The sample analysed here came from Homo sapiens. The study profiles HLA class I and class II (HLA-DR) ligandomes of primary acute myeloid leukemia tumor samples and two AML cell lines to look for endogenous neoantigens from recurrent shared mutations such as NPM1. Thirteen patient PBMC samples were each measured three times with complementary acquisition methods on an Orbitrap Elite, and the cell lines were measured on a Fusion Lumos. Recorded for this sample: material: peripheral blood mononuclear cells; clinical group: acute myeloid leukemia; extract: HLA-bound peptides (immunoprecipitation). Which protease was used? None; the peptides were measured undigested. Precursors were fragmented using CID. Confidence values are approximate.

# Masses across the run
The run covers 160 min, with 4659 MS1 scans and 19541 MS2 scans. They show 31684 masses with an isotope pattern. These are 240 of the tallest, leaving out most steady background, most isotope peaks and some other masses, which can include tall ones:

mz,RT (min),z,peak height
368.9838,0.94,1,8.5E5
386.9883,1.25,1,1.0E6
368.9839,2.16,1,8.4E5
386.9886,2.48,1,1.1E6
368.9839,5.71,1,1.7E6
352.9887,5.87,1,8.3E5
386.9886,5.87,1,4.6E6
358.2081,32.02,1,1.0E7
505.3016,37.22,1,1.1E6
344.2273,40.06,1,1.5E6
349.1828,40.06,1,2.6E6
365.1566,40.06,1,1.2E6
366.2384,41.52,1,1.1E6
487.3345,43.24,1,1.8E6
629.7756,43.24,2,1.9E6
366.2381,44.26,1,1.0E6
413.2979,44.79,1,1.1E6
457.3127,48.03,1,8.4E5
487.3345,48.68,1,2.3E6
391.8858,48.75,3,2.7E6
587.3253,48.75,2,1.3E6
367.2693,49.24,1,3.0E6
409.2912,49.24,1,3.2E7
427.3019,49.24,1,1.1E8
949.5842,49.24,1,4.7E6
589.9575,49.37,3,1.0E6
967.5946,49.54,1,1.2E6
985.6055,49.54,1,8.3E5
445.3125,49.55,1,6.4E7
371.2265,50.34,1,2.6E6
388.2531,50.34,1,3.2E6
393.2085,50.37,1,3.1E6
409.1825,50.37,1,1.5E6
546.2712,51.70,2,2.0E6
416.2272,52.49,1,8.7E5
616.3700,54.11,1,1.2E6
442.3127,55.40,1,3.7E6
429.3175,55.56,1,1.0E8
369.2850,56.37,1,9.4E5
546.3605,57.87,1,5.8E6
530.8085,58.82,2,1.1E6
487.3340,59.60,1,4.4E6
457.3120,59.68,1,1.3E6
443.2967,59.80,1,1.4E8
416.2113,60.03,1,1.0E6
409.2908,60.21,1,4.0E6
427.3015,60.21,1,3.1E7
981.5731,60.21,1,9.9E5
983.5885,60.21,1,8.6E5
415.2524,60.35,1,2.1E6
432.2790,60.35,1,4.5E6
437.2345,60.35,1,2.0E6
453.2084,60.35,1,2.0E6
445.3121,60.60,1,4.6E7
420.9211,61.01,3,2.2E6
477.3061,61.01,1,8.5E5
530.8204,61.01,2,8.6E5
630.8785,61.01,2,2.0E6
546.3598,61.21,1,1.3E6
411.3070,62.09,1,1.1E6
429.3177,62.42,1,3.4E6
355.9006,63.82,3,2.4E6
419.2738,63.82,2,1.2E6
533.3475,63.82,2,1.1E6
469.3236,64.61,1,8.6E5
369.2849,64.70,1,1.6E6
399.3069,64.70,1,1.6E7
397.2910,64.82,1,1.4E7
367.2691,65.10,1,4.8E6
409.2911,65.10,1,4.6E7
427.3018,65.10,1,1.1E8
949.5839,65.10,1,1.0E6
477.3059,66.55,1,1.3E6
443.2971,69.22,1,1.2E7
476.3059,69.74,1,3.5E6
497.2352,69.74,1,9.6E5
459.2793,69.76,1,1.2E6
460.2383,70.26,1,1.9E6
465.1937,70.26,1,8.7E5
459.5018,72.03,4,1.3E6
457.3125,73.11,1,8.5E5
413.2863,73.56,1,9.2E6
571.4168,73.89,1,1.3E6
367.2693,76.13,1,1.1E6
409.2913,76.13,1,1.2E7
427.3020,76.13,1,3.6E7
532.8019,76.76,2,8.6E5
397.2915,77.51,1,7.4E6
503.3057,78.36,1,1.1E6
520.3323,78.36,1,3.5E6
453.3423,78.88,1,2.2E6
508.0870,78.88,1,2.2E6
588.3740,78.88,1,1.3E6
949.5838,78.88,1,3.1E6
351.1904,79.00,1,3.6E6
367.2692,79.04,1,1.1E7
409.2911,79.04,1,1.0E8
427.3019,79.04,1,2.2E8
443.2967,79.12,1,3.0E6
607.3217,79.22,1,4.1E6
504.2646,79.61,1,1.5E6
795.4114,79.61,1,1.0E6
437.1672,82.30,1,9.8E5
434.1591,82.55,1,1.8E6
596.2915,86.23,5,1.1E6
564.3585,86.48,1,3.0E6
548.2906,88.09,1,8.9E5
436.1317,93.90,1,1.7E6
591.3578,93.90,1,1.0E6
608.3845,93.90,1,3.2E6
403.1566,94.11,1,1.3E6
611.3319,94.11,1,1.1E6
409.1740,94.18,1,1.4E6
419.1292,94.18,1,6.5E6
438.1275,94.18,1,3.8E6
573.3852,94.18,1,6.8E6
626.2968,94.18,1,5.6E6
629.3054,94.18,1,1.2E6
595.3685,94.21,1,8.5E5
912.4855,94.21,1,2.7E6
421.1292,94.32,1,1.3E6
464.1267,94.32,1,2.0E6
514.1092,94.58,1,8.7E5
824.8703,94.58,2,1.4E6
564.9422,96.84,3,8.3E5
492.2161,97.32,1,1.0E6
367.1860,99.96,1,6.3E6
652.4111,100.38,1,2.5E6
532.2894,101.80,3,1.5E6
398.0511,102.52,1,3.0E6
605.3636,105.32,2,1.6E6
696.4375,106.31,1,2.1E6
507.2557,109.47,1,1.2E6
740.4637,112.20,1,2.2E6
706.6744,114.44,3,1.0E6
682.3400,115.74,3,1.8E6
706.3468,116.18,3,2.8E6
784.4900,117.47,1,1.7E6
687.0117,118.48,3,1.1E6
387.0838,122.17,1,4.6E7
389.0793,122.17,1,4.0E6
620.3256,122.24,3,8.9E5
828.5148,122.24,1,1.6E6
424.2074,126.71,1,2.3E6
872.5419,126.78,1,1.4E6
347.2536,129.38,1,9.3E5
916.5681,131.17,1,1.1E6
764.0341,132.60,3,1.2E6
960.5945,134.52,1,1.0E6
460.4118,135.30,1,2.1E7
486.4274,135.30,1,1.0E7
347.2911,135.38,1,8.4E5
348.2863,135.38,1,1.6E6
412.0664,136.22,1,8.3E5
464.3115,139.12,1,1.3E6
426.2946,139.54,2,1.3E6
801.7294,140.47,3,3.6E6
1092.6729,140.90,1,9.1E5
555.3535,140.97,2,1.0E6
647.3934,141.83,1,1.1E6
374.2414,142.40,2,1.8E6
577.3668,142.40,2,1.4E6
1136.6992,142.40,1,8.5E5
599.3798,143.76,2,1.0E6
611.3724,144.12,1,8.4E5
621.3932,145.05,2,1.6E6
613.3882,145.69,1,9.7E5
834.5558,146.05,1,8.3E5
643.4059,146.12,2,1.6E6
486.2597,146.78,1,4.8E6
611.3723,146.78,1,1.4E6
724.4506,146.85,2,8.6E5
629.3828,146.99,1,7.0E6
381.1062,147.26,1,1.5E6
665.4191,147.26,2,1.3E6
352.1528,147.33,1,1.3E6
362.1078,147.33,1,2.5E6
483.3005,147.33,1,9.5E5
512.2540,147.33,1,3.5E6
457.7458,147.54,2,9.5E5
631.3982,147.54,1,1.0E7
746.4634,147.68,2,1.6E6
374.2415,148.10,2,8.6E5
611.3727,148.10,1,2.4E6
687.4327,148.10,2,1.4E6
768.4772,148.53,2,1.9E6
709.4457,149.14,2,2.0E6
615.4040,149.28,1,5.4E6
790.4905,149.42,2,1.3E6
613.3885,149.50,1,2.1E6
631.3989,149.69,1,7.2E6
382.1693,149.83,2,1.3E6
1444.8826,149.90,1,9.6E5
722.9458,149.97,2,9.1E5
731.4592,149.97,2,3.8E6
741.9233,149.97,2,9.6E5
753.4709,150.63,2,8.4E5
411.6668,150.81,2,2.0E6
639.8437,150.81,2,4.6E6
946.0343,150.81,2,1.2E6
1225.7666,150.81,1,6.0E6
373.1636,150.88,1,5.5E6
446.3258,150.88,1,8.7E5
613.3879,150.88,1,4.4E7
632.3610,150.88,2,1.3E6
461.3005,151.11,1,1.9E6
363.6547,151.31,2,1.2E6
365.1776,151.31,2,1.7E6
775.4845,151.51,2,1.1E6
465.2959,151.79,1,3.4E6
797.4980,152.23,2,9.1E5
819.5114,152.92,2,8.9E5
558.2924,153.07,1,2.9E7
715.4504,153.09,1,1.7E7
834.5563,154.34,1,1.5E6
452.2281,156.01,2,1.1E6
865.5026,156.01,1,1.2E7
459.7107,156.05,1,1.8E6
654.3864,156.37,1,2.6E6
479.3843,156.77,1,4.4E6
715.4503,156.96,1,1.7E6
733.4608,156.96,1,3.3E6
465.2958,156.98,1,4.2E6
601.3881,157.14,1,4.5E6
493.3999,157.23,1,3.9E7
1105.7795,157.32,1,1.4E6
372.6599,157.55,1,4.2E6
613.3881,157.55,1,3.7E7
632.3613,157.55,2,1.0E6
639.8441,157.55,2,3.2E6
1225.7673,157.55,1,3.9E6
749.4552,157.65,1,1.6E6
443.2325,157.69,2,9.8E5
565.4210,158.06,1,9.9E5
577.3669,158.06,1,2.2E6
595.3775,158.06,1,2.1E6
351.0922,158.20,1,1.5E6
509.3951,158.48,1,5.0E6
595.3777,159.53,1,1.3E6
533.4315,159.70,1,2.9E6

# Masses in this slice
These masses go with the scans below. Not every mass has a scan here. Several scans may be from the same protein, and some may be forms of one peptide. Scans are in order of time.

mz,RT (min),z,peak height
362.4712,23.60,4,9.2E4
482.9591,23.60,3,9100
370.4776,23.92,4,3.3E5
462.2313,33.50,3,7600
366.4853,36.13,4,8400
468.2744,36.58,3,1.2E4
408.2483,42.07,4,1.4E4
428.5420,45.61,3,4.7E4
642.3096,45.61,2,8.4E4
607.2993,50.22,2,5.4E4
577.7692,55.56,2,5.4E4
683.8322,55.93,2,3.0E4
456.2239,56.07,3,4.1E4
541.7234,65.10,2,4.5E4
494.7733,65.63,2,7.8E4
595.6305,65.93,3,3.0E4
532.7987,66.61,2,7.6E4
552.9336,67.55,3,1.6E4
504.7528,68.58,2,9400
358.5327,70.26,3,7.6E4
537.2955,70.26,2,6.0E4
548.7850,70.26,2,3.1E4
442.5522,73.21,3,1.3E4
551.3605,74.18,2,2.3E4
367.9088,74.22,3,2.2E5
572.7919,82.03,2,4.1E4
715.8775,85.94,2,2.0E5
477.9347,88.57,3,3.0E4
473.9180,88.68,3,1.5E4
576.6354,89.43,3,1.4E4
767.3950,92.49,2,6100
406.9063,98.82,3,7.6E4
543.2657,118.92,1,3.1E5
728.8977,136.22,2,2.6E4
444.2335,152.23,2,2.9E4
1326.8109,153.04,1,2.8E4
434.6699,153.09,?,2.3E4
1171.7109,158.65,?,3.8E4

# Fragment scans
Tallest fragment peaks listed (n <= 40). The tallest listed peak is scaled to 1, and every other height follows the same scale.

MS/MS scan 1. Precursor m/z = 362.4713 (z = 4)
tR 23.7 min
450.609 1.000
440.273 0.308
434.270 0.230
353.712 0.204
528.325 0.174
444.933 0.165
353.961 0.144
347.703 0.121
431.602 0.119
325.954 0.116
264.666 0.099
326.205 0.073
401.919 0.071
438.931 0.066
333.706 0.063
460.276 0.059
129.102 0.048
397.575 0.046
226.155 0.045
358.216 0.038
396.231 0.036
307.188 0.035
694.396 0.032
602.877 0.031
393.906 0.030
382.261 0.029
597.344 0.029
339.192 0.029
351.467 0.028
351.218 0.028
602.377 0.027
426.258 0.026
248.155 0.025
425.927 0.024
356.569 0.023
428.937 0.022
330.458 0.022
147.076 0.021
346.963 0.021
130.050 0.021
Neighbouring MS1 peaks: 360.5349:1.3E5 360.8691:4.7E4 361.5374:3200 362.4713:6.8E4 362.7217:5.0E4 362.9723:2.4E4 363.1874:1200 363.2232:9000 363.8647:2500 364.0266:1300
Peak annotations: y(1) 147.076, y(4) 528.325, y(4)(2+) 264.666, y(10)(3+) 393.906, y(11)(3+) 431.602, y(12)(3+) 450.609, b(5)(2+) 248.155, b(7) 694.396, b(7)(2+) 347.703, b(8)(2+) 396.231, b(9)(2+) 460.276, b(9)(3+) 307.188, b(12)(3+) 434.270, y(1)-NH3 130.050, b(7)-NH3(2+) 339.192, precursor-NH3(4+) 358.216, int(PK) 226.155
Candidate: PGLARQAPKPRKQ (firm, 99%)
Source protein: Dermcidin (DCD, P81605), a common contaminant

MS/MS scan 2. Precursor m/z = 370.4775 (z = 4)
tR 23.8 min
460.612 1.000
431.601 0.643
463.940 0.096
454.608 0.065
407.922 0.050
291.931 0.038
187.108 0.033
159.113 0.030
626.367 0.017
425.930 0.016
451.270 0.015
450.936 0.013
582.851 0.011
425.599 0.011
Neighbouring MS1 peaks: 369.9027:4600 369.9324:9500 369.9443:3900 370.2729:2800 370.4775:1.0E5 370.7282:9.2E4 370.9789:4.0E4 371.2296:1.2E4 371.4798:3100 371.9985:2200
Peak annotations: y(11)(3+) 407.922, y(12)(3+) 431.601, y(13)(3+) 460.612, b(2) 187.108, a(2) 159.113
Candidate: VSAAQRGKARPLPK (tentative, 60%)
Source protein: Heterochromatin protein 1-binding protein 3 (HP1BP3, Q5SSJ5), if the peptide is right

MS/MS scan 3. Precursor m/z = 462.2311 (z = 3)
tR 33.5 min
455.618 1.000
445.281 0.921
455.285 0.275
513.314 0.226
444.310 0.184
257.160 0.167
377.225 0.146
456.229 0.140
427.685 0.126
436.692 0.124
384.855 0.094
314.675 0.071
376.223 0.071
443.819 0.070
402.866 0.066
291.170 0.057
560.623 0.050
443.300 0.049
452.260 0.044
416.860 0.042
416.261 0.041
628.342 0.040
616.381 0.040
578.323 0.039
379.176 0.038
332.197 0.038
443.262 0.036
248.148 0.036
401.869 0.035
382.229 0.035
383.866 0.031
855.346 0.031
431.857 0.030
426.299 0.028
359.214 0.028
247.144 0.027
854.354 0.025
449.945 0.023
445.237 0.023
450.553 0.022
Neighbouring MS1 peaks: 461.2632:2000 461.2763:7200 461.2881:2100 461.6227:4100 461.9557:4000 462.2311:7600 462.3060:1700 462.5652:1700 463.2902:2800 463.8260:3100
Peak annotations: y(4) 416.261, y(5) 513.314, y(6) 628.342, y(6)(2+) 314.675, b(2) 257.160, b(7)(2+) 379.176, b(8)(2+) 436.692, b(8)-NH3 855.346, b(8)-H2O(2+) 427.685, precursor-H2O(3+) 456.229
Candidate: QKENAGEDPGLAR (good, 90%)
Source protein: Dermcidin (DCD, P81605), a common contaminant

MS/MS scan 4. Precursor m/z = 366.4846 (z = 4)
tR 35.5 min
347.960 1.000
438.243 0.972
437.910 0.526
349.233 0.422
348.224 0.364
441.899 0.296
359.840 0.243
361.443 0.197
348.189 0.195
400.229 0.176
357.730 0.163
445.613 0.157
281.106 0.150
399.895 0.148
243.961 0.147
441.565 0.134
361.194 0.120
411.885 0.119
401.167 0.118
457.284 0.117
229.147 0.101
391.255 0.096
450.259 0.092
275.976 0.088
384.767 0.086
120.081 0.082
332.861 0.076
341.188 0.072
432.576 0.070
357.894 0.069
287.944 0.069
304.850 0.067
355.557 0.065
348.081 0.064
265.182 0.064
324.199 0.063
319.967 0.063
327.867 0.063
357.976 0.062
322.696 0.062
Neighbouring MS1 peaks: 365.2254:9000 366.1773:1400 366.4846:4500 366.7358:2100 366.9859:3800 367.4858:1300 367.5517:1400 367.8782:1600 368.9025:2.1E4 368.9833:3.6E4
Peak annotations: y(4) 457.284, y(4)(2+) 229.147, y(7)(2+) 391.255, y(10)(3+) 355.557, y(13)(3+) 445.613
Candidate: KAAKPSVPKVPKGR (fair, 75%)
Source protein: Histone H1.10 (H1-10, Q92522), if the peptide is right

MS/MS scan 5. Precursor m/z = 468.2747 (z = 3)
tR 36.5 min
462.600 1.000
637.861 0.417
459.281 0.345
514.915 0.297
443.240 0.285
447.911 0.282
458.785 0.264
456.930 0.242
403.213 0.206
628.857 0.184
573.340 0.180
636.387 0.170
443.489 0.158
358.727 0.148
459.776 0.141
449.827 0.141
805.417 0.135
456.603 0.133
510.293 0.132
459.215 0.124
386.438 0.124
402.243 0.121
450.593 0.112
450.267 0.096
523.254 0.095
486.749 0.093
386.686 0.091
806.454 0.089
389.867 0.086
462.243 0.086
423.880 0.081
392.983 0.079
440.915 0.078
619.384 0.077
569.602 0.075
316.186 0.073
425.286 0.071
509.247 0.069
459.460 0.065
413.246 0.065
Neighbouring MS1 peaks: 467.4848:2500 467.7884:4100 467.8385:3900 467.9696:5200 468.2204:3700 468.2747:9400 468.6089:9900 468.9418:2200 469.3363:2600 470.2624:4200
Peak annotations: y(5) 523.254, y(8) 805.417, y(8)(2+) 403.213, y(11)(2+) 573.340, y(12)(2+) 637.861, y(12)-H2O(2+) 628.857, precursor-NH3(3+) 462.600
Candidate: KEVKLPGKGKSTM (good, 90%)
Source protein: Heterochromatin protein 1-binding protein 3 (HP1BP3, Q5SSJ5)

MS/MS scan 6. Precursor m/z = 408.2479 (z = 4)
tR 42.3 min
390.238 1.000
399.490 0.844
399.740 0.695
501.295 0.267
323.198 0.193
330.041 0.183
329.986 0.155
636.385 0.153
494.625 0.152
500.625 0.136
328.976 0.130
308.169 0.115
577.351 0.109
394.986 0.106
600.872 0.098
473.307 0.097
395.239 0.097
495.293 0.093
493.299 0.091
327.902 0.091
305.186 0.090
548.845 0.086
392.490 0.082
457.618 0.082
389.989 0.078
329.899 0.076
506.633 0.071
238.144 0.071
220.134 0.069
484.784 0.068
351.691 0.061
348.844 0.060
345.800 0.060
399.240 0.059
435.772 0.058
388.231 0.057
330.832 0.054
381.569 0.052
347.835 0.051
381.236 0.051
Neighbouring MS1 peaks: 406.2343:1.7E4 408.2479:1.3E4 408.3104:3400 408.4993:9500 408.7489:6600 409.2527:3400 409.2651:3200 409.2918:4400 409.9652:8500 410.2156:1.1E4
Peak annotations: y(5) 473.307, y(7)(2+) 323.198, y(9)(2+) 435.772, y(12)(2+) 600.872, y(13)(2+) 636.385, y(14)(3+) 457.618, y(15)(3+) 501.295, b(9)(2+) 493.299, b(9)-NH3(2+) 484.784
Candidate: KMVATTKPKATAKAAL (good, 90%)
Source protein: Nucleolar and coiled-body phosphoprotein 1 (NOLC1, Q14978)

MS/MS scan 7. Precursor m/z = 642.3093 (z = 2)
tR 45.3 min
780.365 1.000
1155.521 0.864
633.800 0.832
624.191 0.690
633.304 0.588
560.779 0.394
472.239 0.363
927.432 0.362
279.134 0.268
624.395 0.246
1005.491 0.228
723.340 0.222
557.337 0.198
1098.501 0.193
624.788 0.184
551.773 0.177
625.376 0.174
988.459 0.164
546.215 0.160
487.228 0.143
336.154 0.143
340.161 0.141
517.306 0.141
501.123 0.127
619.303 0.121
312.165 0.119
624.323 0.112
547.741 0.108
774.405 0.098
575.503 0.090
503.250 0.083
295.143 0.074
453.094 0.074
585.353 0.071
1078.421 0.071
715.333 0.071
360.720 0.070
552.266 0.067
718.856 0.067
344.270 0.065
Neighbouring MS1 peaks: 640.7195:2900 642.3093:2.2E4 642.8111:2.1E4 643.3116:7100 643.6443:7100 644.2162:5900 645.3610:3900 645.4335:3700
Peak annotations: y(2) 279.134, y(3) 336.154, y(7) 723.340, y(8) 780.365, y(9) 927.432, y(11) 1098.501, y(12) 1155.521, b(8) 774.405, b(11) 1005.491, b(11)(2+) 503.250, b(12)(2+) 551.773, b(4)-NH3 340.161, b(5)-NH3 487.228, b(11)-NH3 988.459, precursor-H2O(2+) 633.304, precursor-NH3(2+) 633.800
Candidate: KGGNFGGRSSGPY (firm, 99%)
Source protein: Heterogeneous nuclear ribonucleoprotein A1 (HNRNPA1, P09651) (or a close relative)

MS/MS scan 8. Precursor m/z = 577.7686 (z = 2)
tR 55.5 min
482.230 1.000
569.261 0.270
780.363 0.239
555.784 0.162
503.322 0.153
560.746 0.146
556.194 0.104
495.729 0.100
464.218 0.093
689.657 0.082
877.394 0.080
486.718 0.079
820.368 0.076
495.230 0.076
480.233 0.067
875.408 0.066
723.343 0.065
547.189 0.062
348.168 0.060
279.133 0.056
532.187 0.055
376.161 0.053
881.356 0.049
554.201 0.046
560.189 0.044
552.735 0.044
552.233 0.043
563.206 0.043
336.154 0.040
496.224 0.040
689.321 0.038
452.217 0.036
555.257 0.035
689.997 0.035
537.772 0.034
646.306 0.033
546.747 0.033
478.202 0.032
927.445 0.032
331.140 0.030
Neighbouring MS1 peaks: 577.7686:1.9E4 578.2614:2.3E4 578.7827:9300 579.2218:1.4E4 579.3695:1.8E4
Peak annotations: b(4) 376.161, b(7) 646.306, b(9) 820.368, b(10) 877.394, a(4) 348.168, precursor-NH3(2+) 569.261
Candidate: GGNFGGRSSGPY-[Amidated] (good, 90%)
Source protein: Heterogeneous nuclear ribonucleoprotein A1 (HNRNPA1, P09651) (or a close relative)

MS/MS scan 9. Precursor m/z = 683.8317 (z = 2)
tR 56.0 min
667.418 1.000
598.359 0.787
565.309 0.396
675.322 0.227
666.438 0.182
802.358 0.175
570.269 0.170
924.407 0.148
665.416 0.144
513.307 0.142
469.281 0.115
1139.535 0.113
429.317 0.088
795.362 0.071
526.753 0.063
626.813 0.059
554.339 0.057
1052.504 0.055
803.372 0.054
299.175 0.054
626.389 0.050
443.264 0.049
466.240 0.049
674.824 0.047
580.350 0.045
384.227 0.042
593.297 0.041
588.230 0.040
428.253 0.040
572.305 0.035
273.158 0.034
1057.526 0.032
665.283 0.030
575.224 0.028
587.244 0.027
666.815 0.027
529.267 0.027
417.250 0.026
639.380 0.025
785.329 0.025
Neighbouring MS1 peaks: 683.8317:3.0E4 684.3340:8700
Peak annotations: y(3) 466.240, y(4) 565.309, y(6) 795.362, y(7) 924.407, y(8) 1052.504, y(8)(2+) 526.753, y(9) 1139.535, y(9)(2+) 570.269, y(10)(2+) 626.813, b(4) 443.264, b(5) 572.305, b(7) 802.358, b(9) 1057.526, b(9)(2+) 529.267, b(10)(2+) 593.297, b(7)-NH3 785.329, precursor-H2O(2+) 674.824, precursor-NH3(2+) 675.322
Candidate: NLSKEDDVRQY (firm, 99%)
Source protein: Small ribosomal subunit protein eS6 (RPS6, P62753)

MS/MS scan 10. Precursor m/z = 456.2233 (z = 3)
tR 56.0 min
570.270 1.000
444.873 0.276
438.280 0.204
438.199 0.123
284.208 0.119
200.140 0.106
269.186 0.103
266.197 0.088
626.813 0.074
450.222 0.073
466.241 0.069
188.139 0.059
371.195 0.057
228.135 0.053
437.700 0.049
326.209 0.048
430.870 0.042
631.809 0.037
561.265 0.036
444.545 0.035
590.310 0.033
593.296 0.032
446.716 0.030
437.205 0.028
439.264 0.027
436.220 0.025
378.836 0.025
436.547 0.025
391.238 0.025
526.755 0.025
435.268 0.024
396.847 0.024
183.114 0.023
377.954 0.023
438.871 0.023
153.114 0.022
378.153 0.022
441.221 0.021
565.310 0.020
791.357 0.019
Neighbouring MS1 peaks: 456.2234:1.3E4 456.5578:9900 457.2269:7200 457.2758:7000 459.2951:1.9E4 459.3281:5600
Same neutral mass as scan 9, in a different charge state and at about the same time. The peaks in common include that scan's b(10)(2+), y(3), y(4), y(8)(2+), y(9)(2+) and y(10)(2+).
Peak annotations: y(3) 466.241, y(4) 565.310, y(8)(2+) 526.755, y(9)(2+) 570.270, y(10)(2+) 626.813, b(2) 228.135, b(10)(2+) 593.296, y(9)-H2O(2+) 561.265, a(2) 200.140, precursor-H2O(3+) 450.222
Candidate: NLSKEDDVRQY (firm, 99%)
Source protein: Small ribosomal subunit protein eS6 (RPS6, P62753)

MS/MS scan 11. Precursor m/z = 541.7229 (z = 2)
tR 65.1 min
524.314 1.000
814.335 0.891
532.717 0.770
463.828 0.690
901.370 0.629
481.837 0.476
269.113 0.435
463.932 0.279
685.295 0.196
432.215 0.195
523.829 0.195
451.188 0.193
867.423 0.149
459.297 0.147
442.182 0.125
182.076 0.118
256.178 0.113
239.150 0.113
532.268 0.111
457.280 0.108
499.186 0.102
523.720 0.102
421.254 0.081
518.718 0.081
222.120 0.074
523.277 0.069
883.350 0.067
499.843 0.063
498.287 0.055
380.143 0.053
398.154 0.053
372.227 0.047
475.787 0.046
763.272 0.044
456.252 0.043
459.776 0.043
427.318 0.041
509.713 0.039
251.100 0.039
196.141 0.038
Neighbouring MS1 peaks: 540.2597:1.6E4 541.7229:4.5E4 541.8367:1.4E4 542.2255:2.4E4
Peak annotations: y(2) 269.113, y(3) 398.154, y(6) 763.272, b(5) 685.295, b(6) 814.335, b(7) 901.370, b(7)(2+) 451.188, y(2)-H2O 251.100, y(3)-H2O 380.143, b(7)-H2O 883.350, b(7)-H2O(2+) 442.182, precursor-H2O(2+) 532.717
Candidate: YRDSYESY (firm, 98%)
Source protein: RNA-binding motif protein, X chromosome (RBMX, P38159) (or a close relative)

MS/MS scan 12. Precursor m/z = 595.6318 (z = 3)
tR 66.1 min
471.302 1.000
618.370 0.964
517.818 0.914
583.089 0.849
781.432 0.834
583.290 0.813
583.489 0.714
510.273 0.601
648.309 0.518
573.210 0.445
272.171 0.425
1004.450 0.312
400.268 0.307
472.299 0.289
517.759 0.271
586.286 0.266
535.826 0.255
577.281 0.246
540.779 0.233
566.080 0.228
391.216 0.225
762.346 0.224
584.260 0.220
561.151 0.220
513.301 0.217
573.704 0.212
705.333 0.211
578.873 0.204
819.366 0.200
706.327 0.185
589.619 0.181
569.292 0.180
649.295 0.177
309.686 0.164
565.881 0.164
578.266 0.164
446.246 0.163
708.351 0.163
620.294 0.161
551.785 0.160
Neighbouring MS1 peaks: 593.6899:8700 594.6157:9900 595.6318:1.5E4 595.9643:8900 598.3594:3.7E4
Peak annotations: y(2) 272.171, y(3) 400.268, y(4) 471.302, y(5) 618.370, y(5)(2+) 309.686, y(6) 781.432, y(6)(2+) 391.216, y(10)(2+) 540.779, y(11)(2+) 569.292, b(6) 648.309, b(7) 705.333, b(8) 762.346, b(9) 819.366, b(11) 1004.450, b(12)(2+) 584.260, precursor-H2O(3+) 589.619
Candidate: RSSGPYGGGGQYFAKPR (firm, 99%)
Source protein: Heterogeneous nuclear ribonucleoprotein A1 (HNRNPA1, P09651)

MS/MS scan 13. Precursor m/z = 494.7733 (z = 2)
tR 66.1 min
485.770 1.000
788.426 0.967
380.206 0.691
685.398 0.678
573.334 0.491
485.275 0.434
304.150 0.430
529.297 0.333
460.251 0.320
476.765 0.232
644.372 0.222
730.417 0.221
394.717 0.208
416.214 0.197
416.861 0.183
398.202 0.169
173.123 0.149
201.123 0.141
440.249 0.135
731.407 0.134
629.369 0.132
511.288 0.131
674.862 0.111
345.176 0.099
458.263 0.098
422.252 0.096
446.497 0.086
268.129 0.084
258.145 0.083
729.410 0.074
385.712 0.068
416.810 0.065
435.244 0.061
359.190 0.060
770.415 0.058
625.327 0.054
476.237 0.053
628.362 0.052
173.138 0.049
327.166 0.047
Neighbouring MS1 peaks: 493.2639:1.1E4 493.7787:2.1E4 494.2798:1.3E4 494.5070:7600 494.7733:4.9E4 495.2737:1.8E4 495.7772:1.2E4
Peak annotations: y(3) 304.150, y(4) 460.251, y(5) 573.334, y(6) 644.372, y(7) 731.407, y(8) 788.426, y(8)(2+) 394.717, b(2) 201.123, b(3) 258.145, b(4) 345.176, b(5) 416.214, b(6) 529.297, b(7) 685.398, b(9)(2+) 435.244, y(8)-H2O 770.415, y(8)-H2O(2+) 385.712, b(4)-H2O 327.166, b(5)-H2O 398.202, b(6)-H2O 511.288, precursor-H2O(2+) 485.770
Candidate: SLGSALRPST (firm, 99%)
Source protein: Vimentin (VIM, P08670)

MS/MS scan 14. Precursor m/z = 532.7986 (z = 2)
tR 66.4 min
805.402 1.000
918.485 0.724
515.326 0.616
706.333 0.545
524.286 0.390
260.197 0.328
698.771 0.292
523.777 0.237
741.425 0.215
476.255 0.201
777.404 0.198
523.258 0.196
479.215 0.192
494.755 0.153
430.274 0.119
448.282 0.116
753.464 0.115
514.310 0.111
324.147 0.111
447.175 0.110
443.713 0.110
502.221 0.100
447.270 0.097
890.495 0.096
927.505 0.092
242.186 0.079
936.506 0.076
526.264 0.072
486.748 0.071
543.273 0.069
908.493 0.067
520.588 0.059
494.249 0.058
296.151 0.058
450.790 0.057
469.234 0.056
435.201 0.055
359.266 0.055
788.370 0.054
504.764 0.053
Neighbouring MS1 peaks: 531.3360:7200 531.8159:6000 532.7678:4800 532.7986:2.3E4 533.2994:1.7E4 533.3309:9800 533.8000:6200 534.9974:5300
Peak annotations: y(2) 260.197, y(3) 359.266, y(8) 908.493, b(5) 543.273, b(6) 706.333, b(7) 805.402, b(8) 918.485, y(2)-H2O 242.186, b(7)-NH3 788.370, a(7) 777.404, a(8) 890.495, precursor-NH3(2+) 524.286
Candidate: RMAPSYVLK (firm, 99%)
Source protein: Ubiquitin carboxyl-terminal hydrolase 20 (USP20, Q9Y2K6)

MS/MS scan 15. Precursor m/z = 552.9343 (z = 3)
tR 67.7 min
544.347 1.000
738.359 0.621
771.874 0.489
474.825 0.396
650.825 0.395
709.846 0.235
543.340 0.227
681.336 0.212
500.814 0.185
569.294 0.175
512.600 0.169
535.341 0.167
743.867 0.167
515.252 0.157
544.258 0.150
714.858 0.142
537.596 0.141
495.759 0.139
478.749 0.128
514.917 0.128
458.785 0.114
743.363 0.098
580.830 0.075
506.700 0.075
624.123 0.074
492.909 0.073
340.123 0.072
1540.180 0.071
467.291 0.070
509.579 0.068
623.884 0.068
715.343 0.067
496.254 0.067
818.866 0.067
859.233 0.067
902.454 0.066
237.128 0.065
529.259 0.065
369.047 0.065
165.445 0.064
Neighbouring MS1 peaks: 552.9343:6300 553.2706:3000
Peak annotations: y(9)(2+) 495.759, y(10)(2+) 569.294, y(11)(2+) 650.825, y(12)(2+) 714.858, y(13)(2+) 743.363, y(14)(2+) 771.874, y(14)(3+) 514.917, b(13)(2+) 681.336, b(14)(2+) 709.846, b(15)(2+) 738.359, y(8)-NH3 902.454, b(5)-NH3 340.123, y(14)(3+) iso1 515.252, y(13)(2+) iso1 743.867
Candidate: GGGGQYFAKPRNQGGY (firm, 99%)
Source protein: Heterogeneous nuclear ribonucleoprotein A1 (HNRNPA1, P09651) (or a close relative)

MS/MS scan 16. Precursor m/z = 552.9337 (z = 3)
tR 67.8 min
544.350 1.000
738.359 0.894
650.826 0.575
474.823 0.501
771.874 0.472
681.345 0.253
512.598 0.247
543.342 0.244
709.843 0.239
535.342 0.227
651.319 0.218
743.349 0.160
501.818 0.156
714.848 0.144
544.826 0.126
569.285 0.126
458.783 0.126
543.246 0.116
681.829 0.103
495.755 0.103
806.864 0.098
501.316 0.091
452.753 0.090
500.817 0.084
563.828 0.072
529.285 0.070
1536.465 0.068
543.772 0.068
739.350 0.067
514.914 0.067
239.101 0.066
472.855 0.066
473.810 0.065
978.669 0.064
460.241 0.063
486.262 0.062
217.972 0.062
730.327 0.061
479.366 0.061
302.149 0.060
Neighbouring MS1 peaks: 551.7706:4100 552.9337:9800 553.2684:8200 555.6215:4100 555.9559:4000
The same precursor as scan 15 and at about the same time. The peaks in common include scan 15's b(14)(2+), b(15)(2+), y(9)(2+), y(10)(2+), y(11)(2+), y(12)(2+), y(14)(2+) and y(14)(3+).
Peak annotations: y(2) 239.101, y(8)(2+) 460.241, y(9)(2+) 495.755, y(10)(2+) 569.285, y(11)(2+) 650.826, y(12)(2+) 714.848, y(14)(2+) 771.874, y(14)(3+) 514.914, b(13)(2+) 681.345, b(14)(2+) 709.843, b(15)(2+) 738.359
Candidate: GGGGQYFAKPRNQGGY (firm, 99%)
Source protein: Heterogeneous nuclear ribonucleoprotein A1 (HNRNPA1, P09651) (or a close relative)

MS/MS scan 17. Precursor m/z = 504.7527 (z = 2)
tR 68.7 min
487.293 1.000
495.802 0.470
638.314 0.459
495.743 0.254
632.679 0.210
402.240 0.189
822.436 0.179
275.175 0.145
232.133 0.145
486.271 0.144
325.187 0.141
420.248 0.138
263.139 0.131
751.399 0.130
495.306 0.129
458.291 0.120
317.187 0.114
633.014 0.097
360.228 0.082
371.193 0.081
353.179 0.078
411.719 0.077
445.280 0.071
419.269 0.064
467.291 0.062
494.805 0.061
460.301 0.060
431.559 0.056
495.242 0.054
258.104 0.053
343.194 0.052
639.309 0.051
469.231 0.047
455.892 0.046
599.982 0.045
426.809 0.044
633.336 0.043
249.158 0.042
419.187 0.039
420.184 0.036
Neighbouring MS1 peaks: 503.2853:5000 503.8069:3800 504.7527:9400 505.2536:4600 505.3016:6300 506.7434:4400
Peak annotations: y(5) 638.314, y(6) 751.399, y(7) 822.436, y(7)(2+) 411.719, y(8)(2+) 469.231, b(3) 258.104, b(4) 371.193, b(4)-H2O 353.179, precursor-H2O(2+) 495.743
Candidate: ADAINTEFK (firm, 99%)
Source protein: Vimentin (VIM, P08670)

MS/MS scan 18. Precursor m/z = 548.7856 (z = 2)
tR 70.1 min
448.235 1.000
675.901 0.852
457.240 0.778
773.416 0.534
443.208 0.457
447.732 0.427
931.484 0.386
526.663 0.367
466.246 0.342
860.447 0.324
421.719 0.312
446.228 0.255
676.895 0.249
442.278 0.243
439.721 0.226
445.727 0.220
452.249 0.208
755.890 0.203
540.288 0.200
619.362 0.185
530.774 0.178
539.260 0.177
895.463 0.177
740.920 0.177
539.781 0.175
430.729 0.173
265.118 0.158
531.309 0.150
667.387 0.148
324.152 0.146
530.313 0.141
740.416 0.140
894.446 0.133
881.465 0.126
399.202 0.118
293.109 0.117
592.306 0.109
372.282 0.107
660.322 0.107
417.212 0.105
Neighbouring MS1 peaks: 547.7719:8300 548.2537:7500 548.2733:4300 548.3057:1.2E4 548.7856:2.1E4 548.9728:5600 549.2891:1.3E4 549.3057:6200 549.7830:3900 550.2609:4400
Peak annotations: y(3) 324.152, y(9) 881.465, b(7) 660.322, b(8) 773.416, b(9) 860.447, b(9)(2+) 430.729, b(10) 931.484, b(10)(2+) 466.246, b(9)-H2O(2+) 421.719, b(10)-H2O(2+) 457.240, precursor-H2O(2+) 539.781
Candidate: TNAKGSTISAF (firm, 99%)
Source protein: Protein max (MAX, P61244)

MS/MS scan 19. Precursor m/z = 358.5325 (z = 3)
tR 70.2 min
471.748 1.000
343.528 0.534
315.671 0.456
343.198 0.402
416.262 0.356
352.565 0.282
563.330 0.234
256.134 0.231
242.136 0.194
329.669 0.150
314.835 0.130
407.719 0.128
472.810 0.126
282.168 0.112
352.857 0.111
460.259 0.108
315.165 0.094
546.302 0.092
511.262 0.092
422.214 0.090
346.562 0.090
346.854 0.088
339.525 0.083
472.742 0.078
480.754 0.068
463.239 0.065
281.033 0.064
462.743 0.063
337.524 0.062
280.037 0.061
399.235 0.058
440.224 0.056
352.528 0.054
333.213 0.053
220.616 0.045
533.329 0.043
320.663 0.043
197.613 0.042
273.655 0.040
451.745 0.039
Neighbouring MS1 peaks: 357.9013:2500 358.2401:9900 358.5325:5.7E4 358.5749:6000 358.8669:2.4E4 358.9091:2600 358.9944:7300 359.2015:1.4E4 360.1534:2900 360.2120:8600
Peak annotations: y(3) 416.262, y(4) 563.330, y(4)(2+) 282.168, y(7)(2+) 460.259, y(8)(3+) 339.525, b(4) 440.224, b(4)(2+) 220.616, b(5) 511.262, b(5)(2+) 256.134, b(6)(2+) 329.669, b(7)(2+) 407.719, b(8)(2+) 471.748, y(3)-NH3 399.235, y(4)-NH3 546.302, y(4)-NH3(2+) 273.655, y(7)-NH3(2+) 451.745, b(4)-H2O 422.214, b(6)-H2O(2+) 320.663, b(8)-H2O(2+) 462.743, b(8)-NH3(2+) 463.239, precursor-H2O(3+) 352.528, precursor-NH3(3+) 352.857
Candidate: GPREAFRQL (firm, 99%)
Source protein: SCAN domain-containing protein 1 (SCAND1, P57086)

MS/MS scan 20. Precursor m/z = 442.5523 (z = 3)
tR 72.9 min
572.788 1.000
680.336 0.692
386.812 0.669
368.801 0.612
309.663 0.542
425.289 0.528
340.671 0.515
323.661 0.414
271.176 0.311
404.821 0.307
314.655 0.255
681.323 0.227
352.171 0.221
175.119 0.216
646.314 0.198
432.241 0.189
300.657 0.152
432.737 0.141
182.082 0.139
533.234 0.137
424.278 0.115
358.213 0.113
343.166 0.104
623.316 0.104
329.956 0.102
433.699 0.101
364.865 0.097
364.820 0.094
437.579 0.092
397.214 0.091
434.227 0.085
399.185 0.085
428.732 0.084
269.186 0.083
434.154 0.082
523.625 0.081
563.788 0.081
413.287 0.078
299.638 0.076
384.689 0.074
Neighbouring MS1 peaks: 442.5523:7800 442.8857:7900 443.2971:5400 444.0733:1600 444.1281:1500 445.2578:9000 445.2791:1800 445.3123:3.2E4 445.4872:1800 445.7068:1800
Peak annotations: y(1) 182.082, y(5) 623.316, y(6) 680.336, y(6)(2+) 340.671, y(7)(2+) 397.214, b(5) 533.234, b(6) 646.314, b(6)(2+) 323.661, b(7)(2+) 352.171, b(11)(2+) 572.788, b(6)-H2O(2+) 314.655, b(7)-H2O(2+) 343.166, b(11)-H2O(2+) 563.788
Candidate: DSRSSLGGRDLY (good, 90%)
Source protein: DBIRD complex subunit ZNF326 (ZNF326, Q5BKZ1)

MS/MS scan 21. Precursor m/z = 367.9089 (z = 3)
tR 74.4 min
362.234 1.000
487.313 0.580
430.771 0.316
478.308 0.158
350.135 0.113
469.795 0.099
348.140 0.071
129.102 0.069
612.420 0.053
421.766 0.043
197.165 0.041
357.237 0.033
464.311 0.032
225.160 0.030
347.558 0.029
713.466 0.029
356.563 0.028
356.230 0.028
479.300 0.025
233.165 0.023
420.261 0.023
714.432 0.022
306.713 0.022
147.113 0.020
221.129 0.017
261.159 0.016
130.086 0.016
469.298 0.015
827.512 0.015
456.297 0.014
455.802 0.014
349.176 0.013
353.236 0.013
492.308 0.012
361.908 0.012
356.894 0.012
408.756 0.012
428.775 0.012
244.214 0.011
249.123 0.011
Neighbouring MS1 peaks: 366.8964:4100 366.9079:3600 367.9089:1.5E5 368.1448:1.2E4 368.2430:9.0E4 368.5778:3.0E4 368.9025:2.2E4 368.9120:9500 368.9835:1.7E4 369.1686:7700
Peak annotations: y(1) 147.113, y(5) 612.420, y(5)(2+) 306.713, y(6) 713.466, y(6)(2+) 357.237, y(7)(2+) 430.771, y(8)(2+) 487.313, b(7)(2+) 428.775, b(8)(2+) 478.308, y(1)-H2O 129.102, y(1)-NH3 130.086, y(7)-H2O(2+) 421.766, b(2)-NH3 225.160, b(7)-NH3(2+) 420.261, b(8)-H2O(2+) 469.298, b(8)-NH3(2+) 469.795, precursor-H2O(3+) 361.908, precursor-NH3(3+) 362.234, int(FT-CO) 221.129, int(LF-CO) 233.165, int(FT) 249.123, int(LF) 261.159
Candidate: KLFTPRLVK (firm, 99%)
Source protein: Nucleolar protein 14 (NOP14, P78316)

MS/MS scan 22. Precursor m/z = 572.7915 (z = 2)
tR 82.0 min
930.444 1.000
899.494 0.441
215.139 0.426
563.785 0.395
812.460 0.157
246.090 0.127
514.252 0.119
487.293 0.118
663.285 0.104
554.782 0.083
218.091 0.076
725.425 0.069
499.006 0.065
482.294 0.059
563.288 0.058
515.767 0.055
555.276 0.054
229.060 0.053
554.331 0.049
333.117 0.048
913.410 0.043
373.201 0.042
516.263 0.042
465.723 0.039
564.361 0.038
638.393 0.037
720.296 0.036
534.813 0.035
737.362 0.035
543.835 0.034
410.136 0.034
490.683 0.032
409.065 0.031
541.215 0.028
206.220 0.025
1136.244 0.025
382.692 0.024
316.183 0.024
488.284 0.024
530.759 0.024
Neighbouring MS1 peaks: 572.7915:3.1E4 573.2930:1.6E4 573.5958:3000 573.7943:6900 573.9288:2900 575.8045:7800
Peak annotations: y(2) 215.139, y(5) 482.294, y(6) 638.393, y(7) 725.425, y(8) 812.460, y(9) 899.494, y(10)(2+) 515.767, b(2) 246.090, b(3) 333.117, b(6) 663.285, b(7) 720.296, b(9) 930.444, b(9)(2+) 465.723, b(10)(2+) 514.252, b(2)-NH3 229.060, b(9)-NH3 913.410, a(2) 218.091, precursor-H2O(2+) 563.785
Candidate: NMSSSRGPLPV (firm, 99%)
Source protein: RNA-binding motif protein, X chromosome (RBMX, P38159) (or a close relative)

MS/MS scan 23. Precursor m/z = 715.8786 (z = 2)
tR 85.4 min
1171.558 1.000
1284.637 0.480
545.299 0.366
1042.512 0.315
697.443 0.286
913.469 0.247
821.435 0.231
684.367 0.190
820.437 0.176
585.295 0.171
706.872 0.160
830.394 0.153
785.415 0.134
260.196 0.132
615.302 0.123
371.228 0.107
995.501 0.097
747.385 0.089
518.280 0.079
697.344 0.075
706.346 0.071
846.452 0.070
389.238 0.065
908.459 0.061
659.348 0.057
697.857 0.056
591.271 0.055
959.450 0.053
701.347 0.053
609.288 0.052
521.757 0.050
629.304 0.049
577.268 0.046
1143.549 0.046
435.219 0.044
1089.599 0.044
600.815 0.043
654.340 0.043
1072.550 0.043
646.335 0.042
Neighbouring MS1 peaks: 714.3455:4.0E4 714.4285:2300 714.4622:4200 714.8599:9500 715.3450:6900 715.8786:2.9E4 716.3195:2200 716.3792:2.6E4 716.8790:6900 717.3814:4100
Peak annotations: y(2) 260.196, y(3) 389.238, y(4) 518.280, y(5) 646.335, y(6) 747.385, y(7) 846.452, y(9) 1089.599, y(9)(2+) 545.299, y(11)(2+) 659.348, b(5) 585.295, b(6) 684.367, b(7) 785.415, b(8) 913.469, b(9) 1042.512, b(9)(2+) 521.757, b(10) 1171.558, b(11) 1284.637, y(3)-H2O 371.228, y(5)-NH3 629.304, y(9)-NH3 1072.550, y(10)-H2O(2+) 600.815, b(10)-H2O(2+) 577.268, precursor-H2O(2+) 706.872
Candidate: [Acetyl]-AVESRVTQEEIK (firm, 99%)
Source protein: Histone deacetylase complex subunit SAP18 (SAP18, O00422)

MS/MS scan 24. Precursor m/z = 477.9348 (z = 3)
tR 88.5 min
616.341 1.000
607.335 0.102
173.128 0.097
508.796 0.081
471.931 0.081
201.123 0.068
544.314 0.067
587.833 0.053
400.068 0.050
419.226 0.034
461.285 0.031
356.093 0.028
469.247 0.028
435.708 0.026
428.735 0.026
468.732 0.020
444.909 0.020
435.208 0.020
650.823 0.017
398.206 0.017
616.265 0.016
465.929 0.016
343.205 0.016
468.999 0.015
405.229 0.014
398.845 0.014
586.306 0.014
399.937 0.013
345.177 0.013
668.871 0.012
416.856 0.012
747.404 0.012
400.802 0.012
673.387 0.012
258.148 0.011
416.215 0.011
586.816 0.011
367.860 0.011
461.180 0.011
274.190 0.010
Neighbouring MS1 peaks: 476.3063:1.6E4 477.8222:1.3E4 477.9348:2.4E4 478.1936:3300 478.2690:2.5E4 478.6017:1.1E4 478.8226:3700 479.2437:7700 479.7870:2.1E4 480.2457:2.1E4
Relative to scan 13, the neutral mass is about 443.25 Da heavier. The peaks in common include scan 13's b(2), b(3), b(4) and b(5). Moved by the same mass, divided by the ion's charge: scan 13's y(3) to 747.404 (y(7) here), y(8)(2+) to 616.341 (y(12)(2+) here).
Peak annotations: y(7) 747.404, y(9)(2+) 508.796, y(10)(2+) 544.314, y(11)(2+) 587.833, y(12)(2+) 616.341, b(2) 201.123, b(3) 258.148, b(4) 345.177, b(5) 416.215, b(7)(2+) 343.205, b(12)(2+) 607.335, b(5)-H2O 398.206, a(2) 173.128, precursor-H2O(3+) 471.931
Candidate: SLGSALRPSTSRSL (good, 90%)
Source protein: Vimentin (VIM, P08670)

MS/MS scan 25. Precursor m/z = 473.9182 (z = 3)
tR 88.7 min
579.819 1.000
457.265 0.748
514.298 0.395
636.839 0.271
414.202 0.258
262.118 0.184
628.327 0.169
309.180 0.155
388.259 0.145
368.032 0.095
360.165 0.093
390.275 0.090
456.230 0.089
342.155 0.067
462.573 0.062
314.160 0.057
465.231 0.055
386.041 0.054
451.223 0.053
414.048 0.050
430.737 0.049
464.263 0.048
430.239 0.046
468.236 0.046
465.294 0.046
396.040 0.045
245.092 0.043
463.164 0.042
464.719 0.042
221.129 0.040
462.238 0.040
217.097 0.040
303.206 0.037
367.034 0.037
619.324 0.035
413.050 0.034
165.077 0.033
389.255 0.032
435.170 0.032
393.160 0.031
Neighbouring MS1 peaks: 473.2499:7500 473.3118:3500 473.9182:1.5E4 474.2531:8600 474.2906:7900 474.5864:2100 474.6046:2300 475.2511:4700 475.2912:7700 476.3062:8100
Peak annotations: y(10)(2+) 514.298, y(11)(2+) 579.819, y(12)(2+) 636.839, b(2) 262.118, b(3) 393.160, b(2)-NH3 245.092, b(4)-NH3 463.164
Candidate: FNMSSSRGPLPVK (good, 90%)
Source protein: RNA-binding motif protein, X chromosome (RBMX, P38159) (or a close relative)

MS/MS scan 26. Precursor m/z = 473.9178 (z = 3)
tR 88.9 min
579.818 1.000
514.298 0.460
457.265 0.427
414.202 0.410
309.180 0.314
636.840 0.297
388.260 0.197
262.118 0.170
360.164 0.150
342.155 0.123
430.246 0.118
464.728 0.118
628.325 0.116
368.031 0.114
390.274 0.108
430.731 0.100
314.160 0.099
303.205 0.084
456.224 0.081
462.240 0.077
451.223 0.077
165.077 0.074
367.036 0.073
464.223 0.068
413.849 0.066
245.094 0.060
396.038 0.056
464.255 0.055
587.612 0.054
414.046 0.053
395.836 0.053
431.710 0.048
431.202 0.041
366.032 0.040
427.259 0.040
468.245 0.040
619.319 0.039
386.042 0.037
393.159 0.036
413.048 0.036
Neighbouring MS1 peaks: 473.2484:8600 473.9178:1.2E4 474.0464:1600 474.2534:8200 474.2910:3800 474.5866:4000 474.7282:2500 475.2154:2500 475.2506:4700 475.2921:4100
The same precursor as scan 25 and at about the same time. Recurring here: that scan's b(2), b(3), y(10)(2+), y(11)(2+) and y(12)(2+).
Peak annotations: y(10)(2+) 514.298, y(11)(2+) 579.818, y(12)(2+) 636.840, b(2) 262.118, b(3) 393.159, b(2)-NH3 245.094, precursor-NH3(3+) 468.245
Candidate: FNMSSSRGPLPVK (good, 90%)
Source protein: RNA-binding motif protein, X chromosome (RBMX, P38159) (or a close relative)

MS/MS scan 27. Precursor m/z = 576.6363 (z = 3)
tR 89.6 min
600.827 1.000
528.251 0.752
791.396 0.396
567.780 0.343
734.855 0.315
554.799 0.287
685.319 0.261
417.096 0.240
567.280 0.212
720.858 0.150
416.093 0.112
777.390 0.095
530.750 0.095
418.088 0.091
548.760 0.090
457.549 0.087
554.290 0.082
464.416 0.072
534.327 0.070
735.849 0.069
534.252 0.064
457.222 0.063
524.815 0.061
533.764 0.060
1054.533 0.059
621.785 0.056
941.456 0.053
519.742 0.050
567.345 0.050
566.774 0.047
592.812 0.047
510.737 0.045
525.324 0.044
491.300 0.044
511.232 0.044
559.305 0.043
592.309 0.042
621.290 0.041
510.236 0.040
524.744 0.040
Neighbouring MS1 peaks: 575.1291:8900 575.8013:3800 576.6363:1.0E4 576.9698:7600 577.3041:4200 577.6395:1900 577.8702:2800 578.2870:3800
Peak annotations: y(10)(2+) 600.827, b(6) 528.251, b(12)(2+) 621.290, b(13)(2+) 685.319, b(14)(2+) 734.855, b(15)(2+) 791.396, y(10)-NH3(2+) 592.309, y(15)-H2O(2+) 777.390, b(6)-H2O 510.236, b(10)-H2O(2+) 519.742, y(10)-NH3(2+) iso1 592.812
Candidate: RGAAGDWGERANQVLK (good, 90%)
Source protein: Nucleolar and coiled-body phosphoprotein 1 (NOLC1, Q14978)

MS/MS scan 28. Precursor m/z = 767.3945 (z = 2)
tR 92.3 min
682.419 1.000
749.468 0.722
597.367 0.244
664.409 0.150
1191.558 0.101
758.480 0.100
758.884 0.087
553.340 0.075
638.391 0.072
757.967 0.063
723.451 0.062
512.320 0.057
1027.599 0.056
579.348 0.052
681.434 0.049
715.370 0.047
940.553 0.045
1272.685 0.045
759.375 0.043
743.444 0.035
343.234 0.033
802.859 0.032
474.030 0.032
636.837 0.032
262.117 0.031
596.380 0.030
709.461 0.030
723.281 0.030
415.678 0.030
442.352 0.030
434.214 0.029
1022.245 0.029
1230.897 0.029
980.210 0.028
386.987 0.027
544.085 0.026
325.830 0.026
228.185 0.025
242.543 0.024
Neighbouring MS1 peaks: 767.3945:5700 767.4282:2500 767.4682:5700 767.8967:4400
Peak annotations: y(3) 343.234, y(9) 940.553, y(10) 1027.599, y(12) 1272.685, y(12)(2+) 636.837, b(2) 262.117, b(11) 1191.558, y(7)-NH3 749.468, precursor-NH3(2+) 758.884
Candidate: NFNMSSSRGPLPVK (fair, 80%)
Source protein: RNA-binding motif protein, X chromosome (RBMX, P38159) (or a close relative), if the peptide is right

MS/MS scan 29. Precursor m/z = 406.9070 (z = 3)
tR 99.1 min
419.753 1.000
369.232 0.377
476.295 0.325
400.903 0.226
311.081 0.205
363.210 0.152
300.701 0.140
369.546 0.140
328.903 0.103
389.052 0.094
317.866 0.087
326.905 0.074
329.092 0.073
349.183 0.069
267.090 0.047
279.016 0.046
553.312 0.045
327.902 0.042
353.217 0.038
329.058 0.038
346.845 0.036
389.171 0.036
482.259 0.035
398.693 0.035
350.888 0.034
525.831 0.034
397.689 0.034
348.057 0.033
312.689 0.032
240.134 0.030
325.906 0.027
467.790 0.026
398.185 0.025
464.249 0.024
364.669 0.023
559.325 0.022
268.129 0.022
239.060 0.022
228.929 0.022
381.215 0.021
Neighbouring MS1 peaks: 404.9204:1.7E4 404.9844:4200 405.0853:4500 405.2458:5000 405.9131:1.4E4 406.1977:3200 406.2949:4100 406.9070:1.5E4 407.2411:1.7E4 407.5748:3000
Peak annotations: y(5)(2+) 300.701, y(6)(2+) 369.232, y(7)(2+) 419.753, y(8)(2+) 476.295, y(8)(3+) 317.866, y(9)(2+) 525.831, y(9)(3+) 350.888, b(3) 268.129, b(4) 381.215, b(5) 482.259, b(5)-H2O 464.249, a(3) 240.134, a(4) 353.217, precursor-H2O(3+) 400.903
Candidate: [Gln->pyro-Glu]-QGVLTHGRVRL (firm, 99%)
Source protein: Small ribosomal subunit protein eS6 (RPS6, P62753)

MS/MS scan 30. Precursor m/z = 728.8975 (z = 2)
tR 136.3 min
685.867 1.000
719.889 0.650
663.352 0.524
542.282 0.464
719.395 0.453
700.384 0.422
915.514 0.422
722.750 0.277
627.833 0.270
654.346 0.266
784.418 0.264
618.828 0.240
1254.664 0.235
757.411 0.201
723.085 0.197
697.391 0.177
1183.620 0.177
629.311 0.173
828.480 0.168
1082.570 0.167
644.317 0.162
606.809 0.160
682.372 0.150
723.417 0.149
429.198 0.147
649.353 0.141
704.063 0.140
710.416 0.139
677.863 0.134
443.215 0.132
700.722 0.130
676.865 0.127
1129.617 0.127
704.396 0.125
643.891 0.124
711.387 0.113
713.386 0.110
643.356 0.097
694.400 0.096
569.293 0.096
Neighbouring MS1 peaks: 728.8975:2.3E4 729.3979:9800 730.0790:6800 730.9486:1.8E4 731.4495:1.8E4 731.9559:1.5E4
Peak annotations: y(7) 700.384, y(8) 828.480, y(9) 915.514, y(11) 1129.617, b(4) 443.215, b(5) 542.282, b(6) 629.311, b(7) 757.411, b(10) 1082.570, b(11) 1183.620, b(12) 1254.664, b(12)(2+) 627.833, b(13)(2+) 663.352, y(7)-H2O 682.372, b(12)-H2O(2+) 618.828, b(13)-H2O(2+) 654.346, precursor-H2O(2+) 719.889, int(DVDV) 429.198, int(PDLTAA) 569.293
Candidate: IDVDVSKPDLTAAL (firm, 99%)
Source protein: Vimentin (VIM, P08670)

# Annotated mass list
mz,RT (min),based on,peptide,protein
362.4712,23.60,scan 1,PGLARQAPKPRKQ,"DCD, a contaminant"
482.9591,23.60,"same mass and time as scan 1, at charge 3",PGLARQAPKPRKQ,"DCD, a contaminant"
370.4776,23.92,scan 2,VSAAQRGKARPLPK (uncertain),"HP1BP3, if the peptide is right"
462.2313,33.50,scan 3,QKENAGEDPGLAR,"DCD, a contaminant"
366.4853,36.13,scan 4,KAAKPSVPKVPKGR (uncertain),"H1-10, if the peptide is right"
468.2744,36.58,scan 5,KEVKLPGKGKSTM,HP1BP3
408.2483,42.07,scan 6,KMVATTKPKATAKAAL,NOLC1
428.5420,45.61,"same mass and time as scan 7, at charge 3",KGGNFGGRSSGPY,HNRNPA1 (or a close relative)
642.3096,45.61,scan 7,KGGNFGGRSSGPY,HNRNPA1 (or a close relative)
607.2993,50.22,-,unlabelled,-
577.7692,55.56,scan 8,GGNFGGRSSGPY-[Amidated],HNRNPA1 (or a close relative)
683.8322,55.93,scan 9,NLSKEDDVRQY,RPS6
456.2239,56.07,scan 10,NLSKEDDVRQY,RPS6
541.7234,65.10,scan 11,YRDSYESY,RBMX (or a close relative)
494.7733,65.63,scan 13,SLGSALRPST,VIM
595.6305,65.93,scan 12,RSSGPYGGGGQYFAKPR,HNRNPA1
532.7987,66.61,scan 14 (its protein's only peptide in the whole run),RMAPSYVLK,USP20 (rests on one peptide)
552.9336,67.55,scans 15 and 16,GGGGQYFAKPRNQGGY,HNRNPA1 (or a close relative)
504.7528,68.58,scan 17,ADAINTEFK,VIM
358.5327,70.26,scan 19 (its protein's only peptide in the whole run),GPREAFRQL,SCAND1 (rests on one peptide)
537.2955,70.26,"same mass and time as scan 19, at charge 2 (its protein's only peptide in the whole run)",GPREAFRQL,SCAND1 (rests on one peptide)
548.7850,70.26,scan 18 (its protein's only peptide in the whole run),TNAKGSTISAF,MAX (rests on one peptide)
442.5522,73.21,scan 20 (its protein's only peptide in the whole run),DSRSSLGGRDLY,ZNF326 (rests on one peptide)
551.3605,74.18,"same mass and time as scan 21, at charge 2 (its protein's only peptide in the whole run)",KLFTPRLVK,NOP14 (rests on one peptide)
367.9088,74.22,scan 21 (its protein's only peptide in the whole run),KLFTPRLVK,NOP14 (rests on one peptide)
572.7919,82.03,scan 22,NMSSSRGPLPV,RBMX (or a close relative)
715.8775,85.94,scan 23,[Acetyl]-AVESRVTQEEIK,SAP18
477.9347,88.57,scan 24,SLGSALRPSTSRSL,VIM
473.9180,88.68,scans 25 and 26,FNMSSSRGPLPVK,RBMX (or a close relative)
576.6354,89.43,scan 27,RGAAGDWGERANQVLK,NOLC1
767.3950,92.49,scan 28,NFNMSSSRGPLPVK (uncertain),"RBMX (or a close relative), if the peptide is right"
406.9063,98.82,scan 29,[Gln->pyro-Glu]-QGVLTHGRVRL,RPS6
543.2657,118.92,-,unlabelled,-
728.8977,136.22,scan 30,IDVDVSKPDLTAAL,VIM
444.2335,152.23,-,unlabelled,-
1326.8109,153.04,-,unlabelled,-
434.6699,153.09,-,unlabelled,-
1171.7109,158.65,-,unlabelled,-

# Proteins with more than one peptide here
- Scans 1 and 3: 2 peptides of Dermcidin (DCD, P81605), a common contaminant. These scans cover residues 41-61 of its 110 residues.
- Scans 6 and 27: 2 peptides of Nucleolar and coiled-body phosphoprotein 1 (NOLC1, Q14978). These scans cover residues 440-455 and 648-663 of its 699 residues.
- Scans 7, 8, 12, 15 and 16: 4 peptides of Heterogeneous nuclear ribonucleoprotein A1 (HNRNPA1, P09651). These scans cover residues 329-357 of its 372 residues. 3 of the peptides could also come from a close relative.
- Scans 9, 10 and 29: 2 peptides of Small ribosomal subunit protein eS6 (RPS6, P62753). These scans cover residues 65-75 and 146-156 of its 249 residues.
- Scans 11, 22, 25 and 26: 3 peptides of RNA-binding motif protein, X chromosome (RBMX, P38159). These scans cover residues 138-150 and 281-288 of its 391 residues. Each could also come from a close relative. Scan 28 may belong here too.
- Scans 13, 17, 24 and 30: 4 peptides of Vimentin (VIM, P08670). These scans cover residues 39-52, 89-97 and 256-269 of its 466 residues.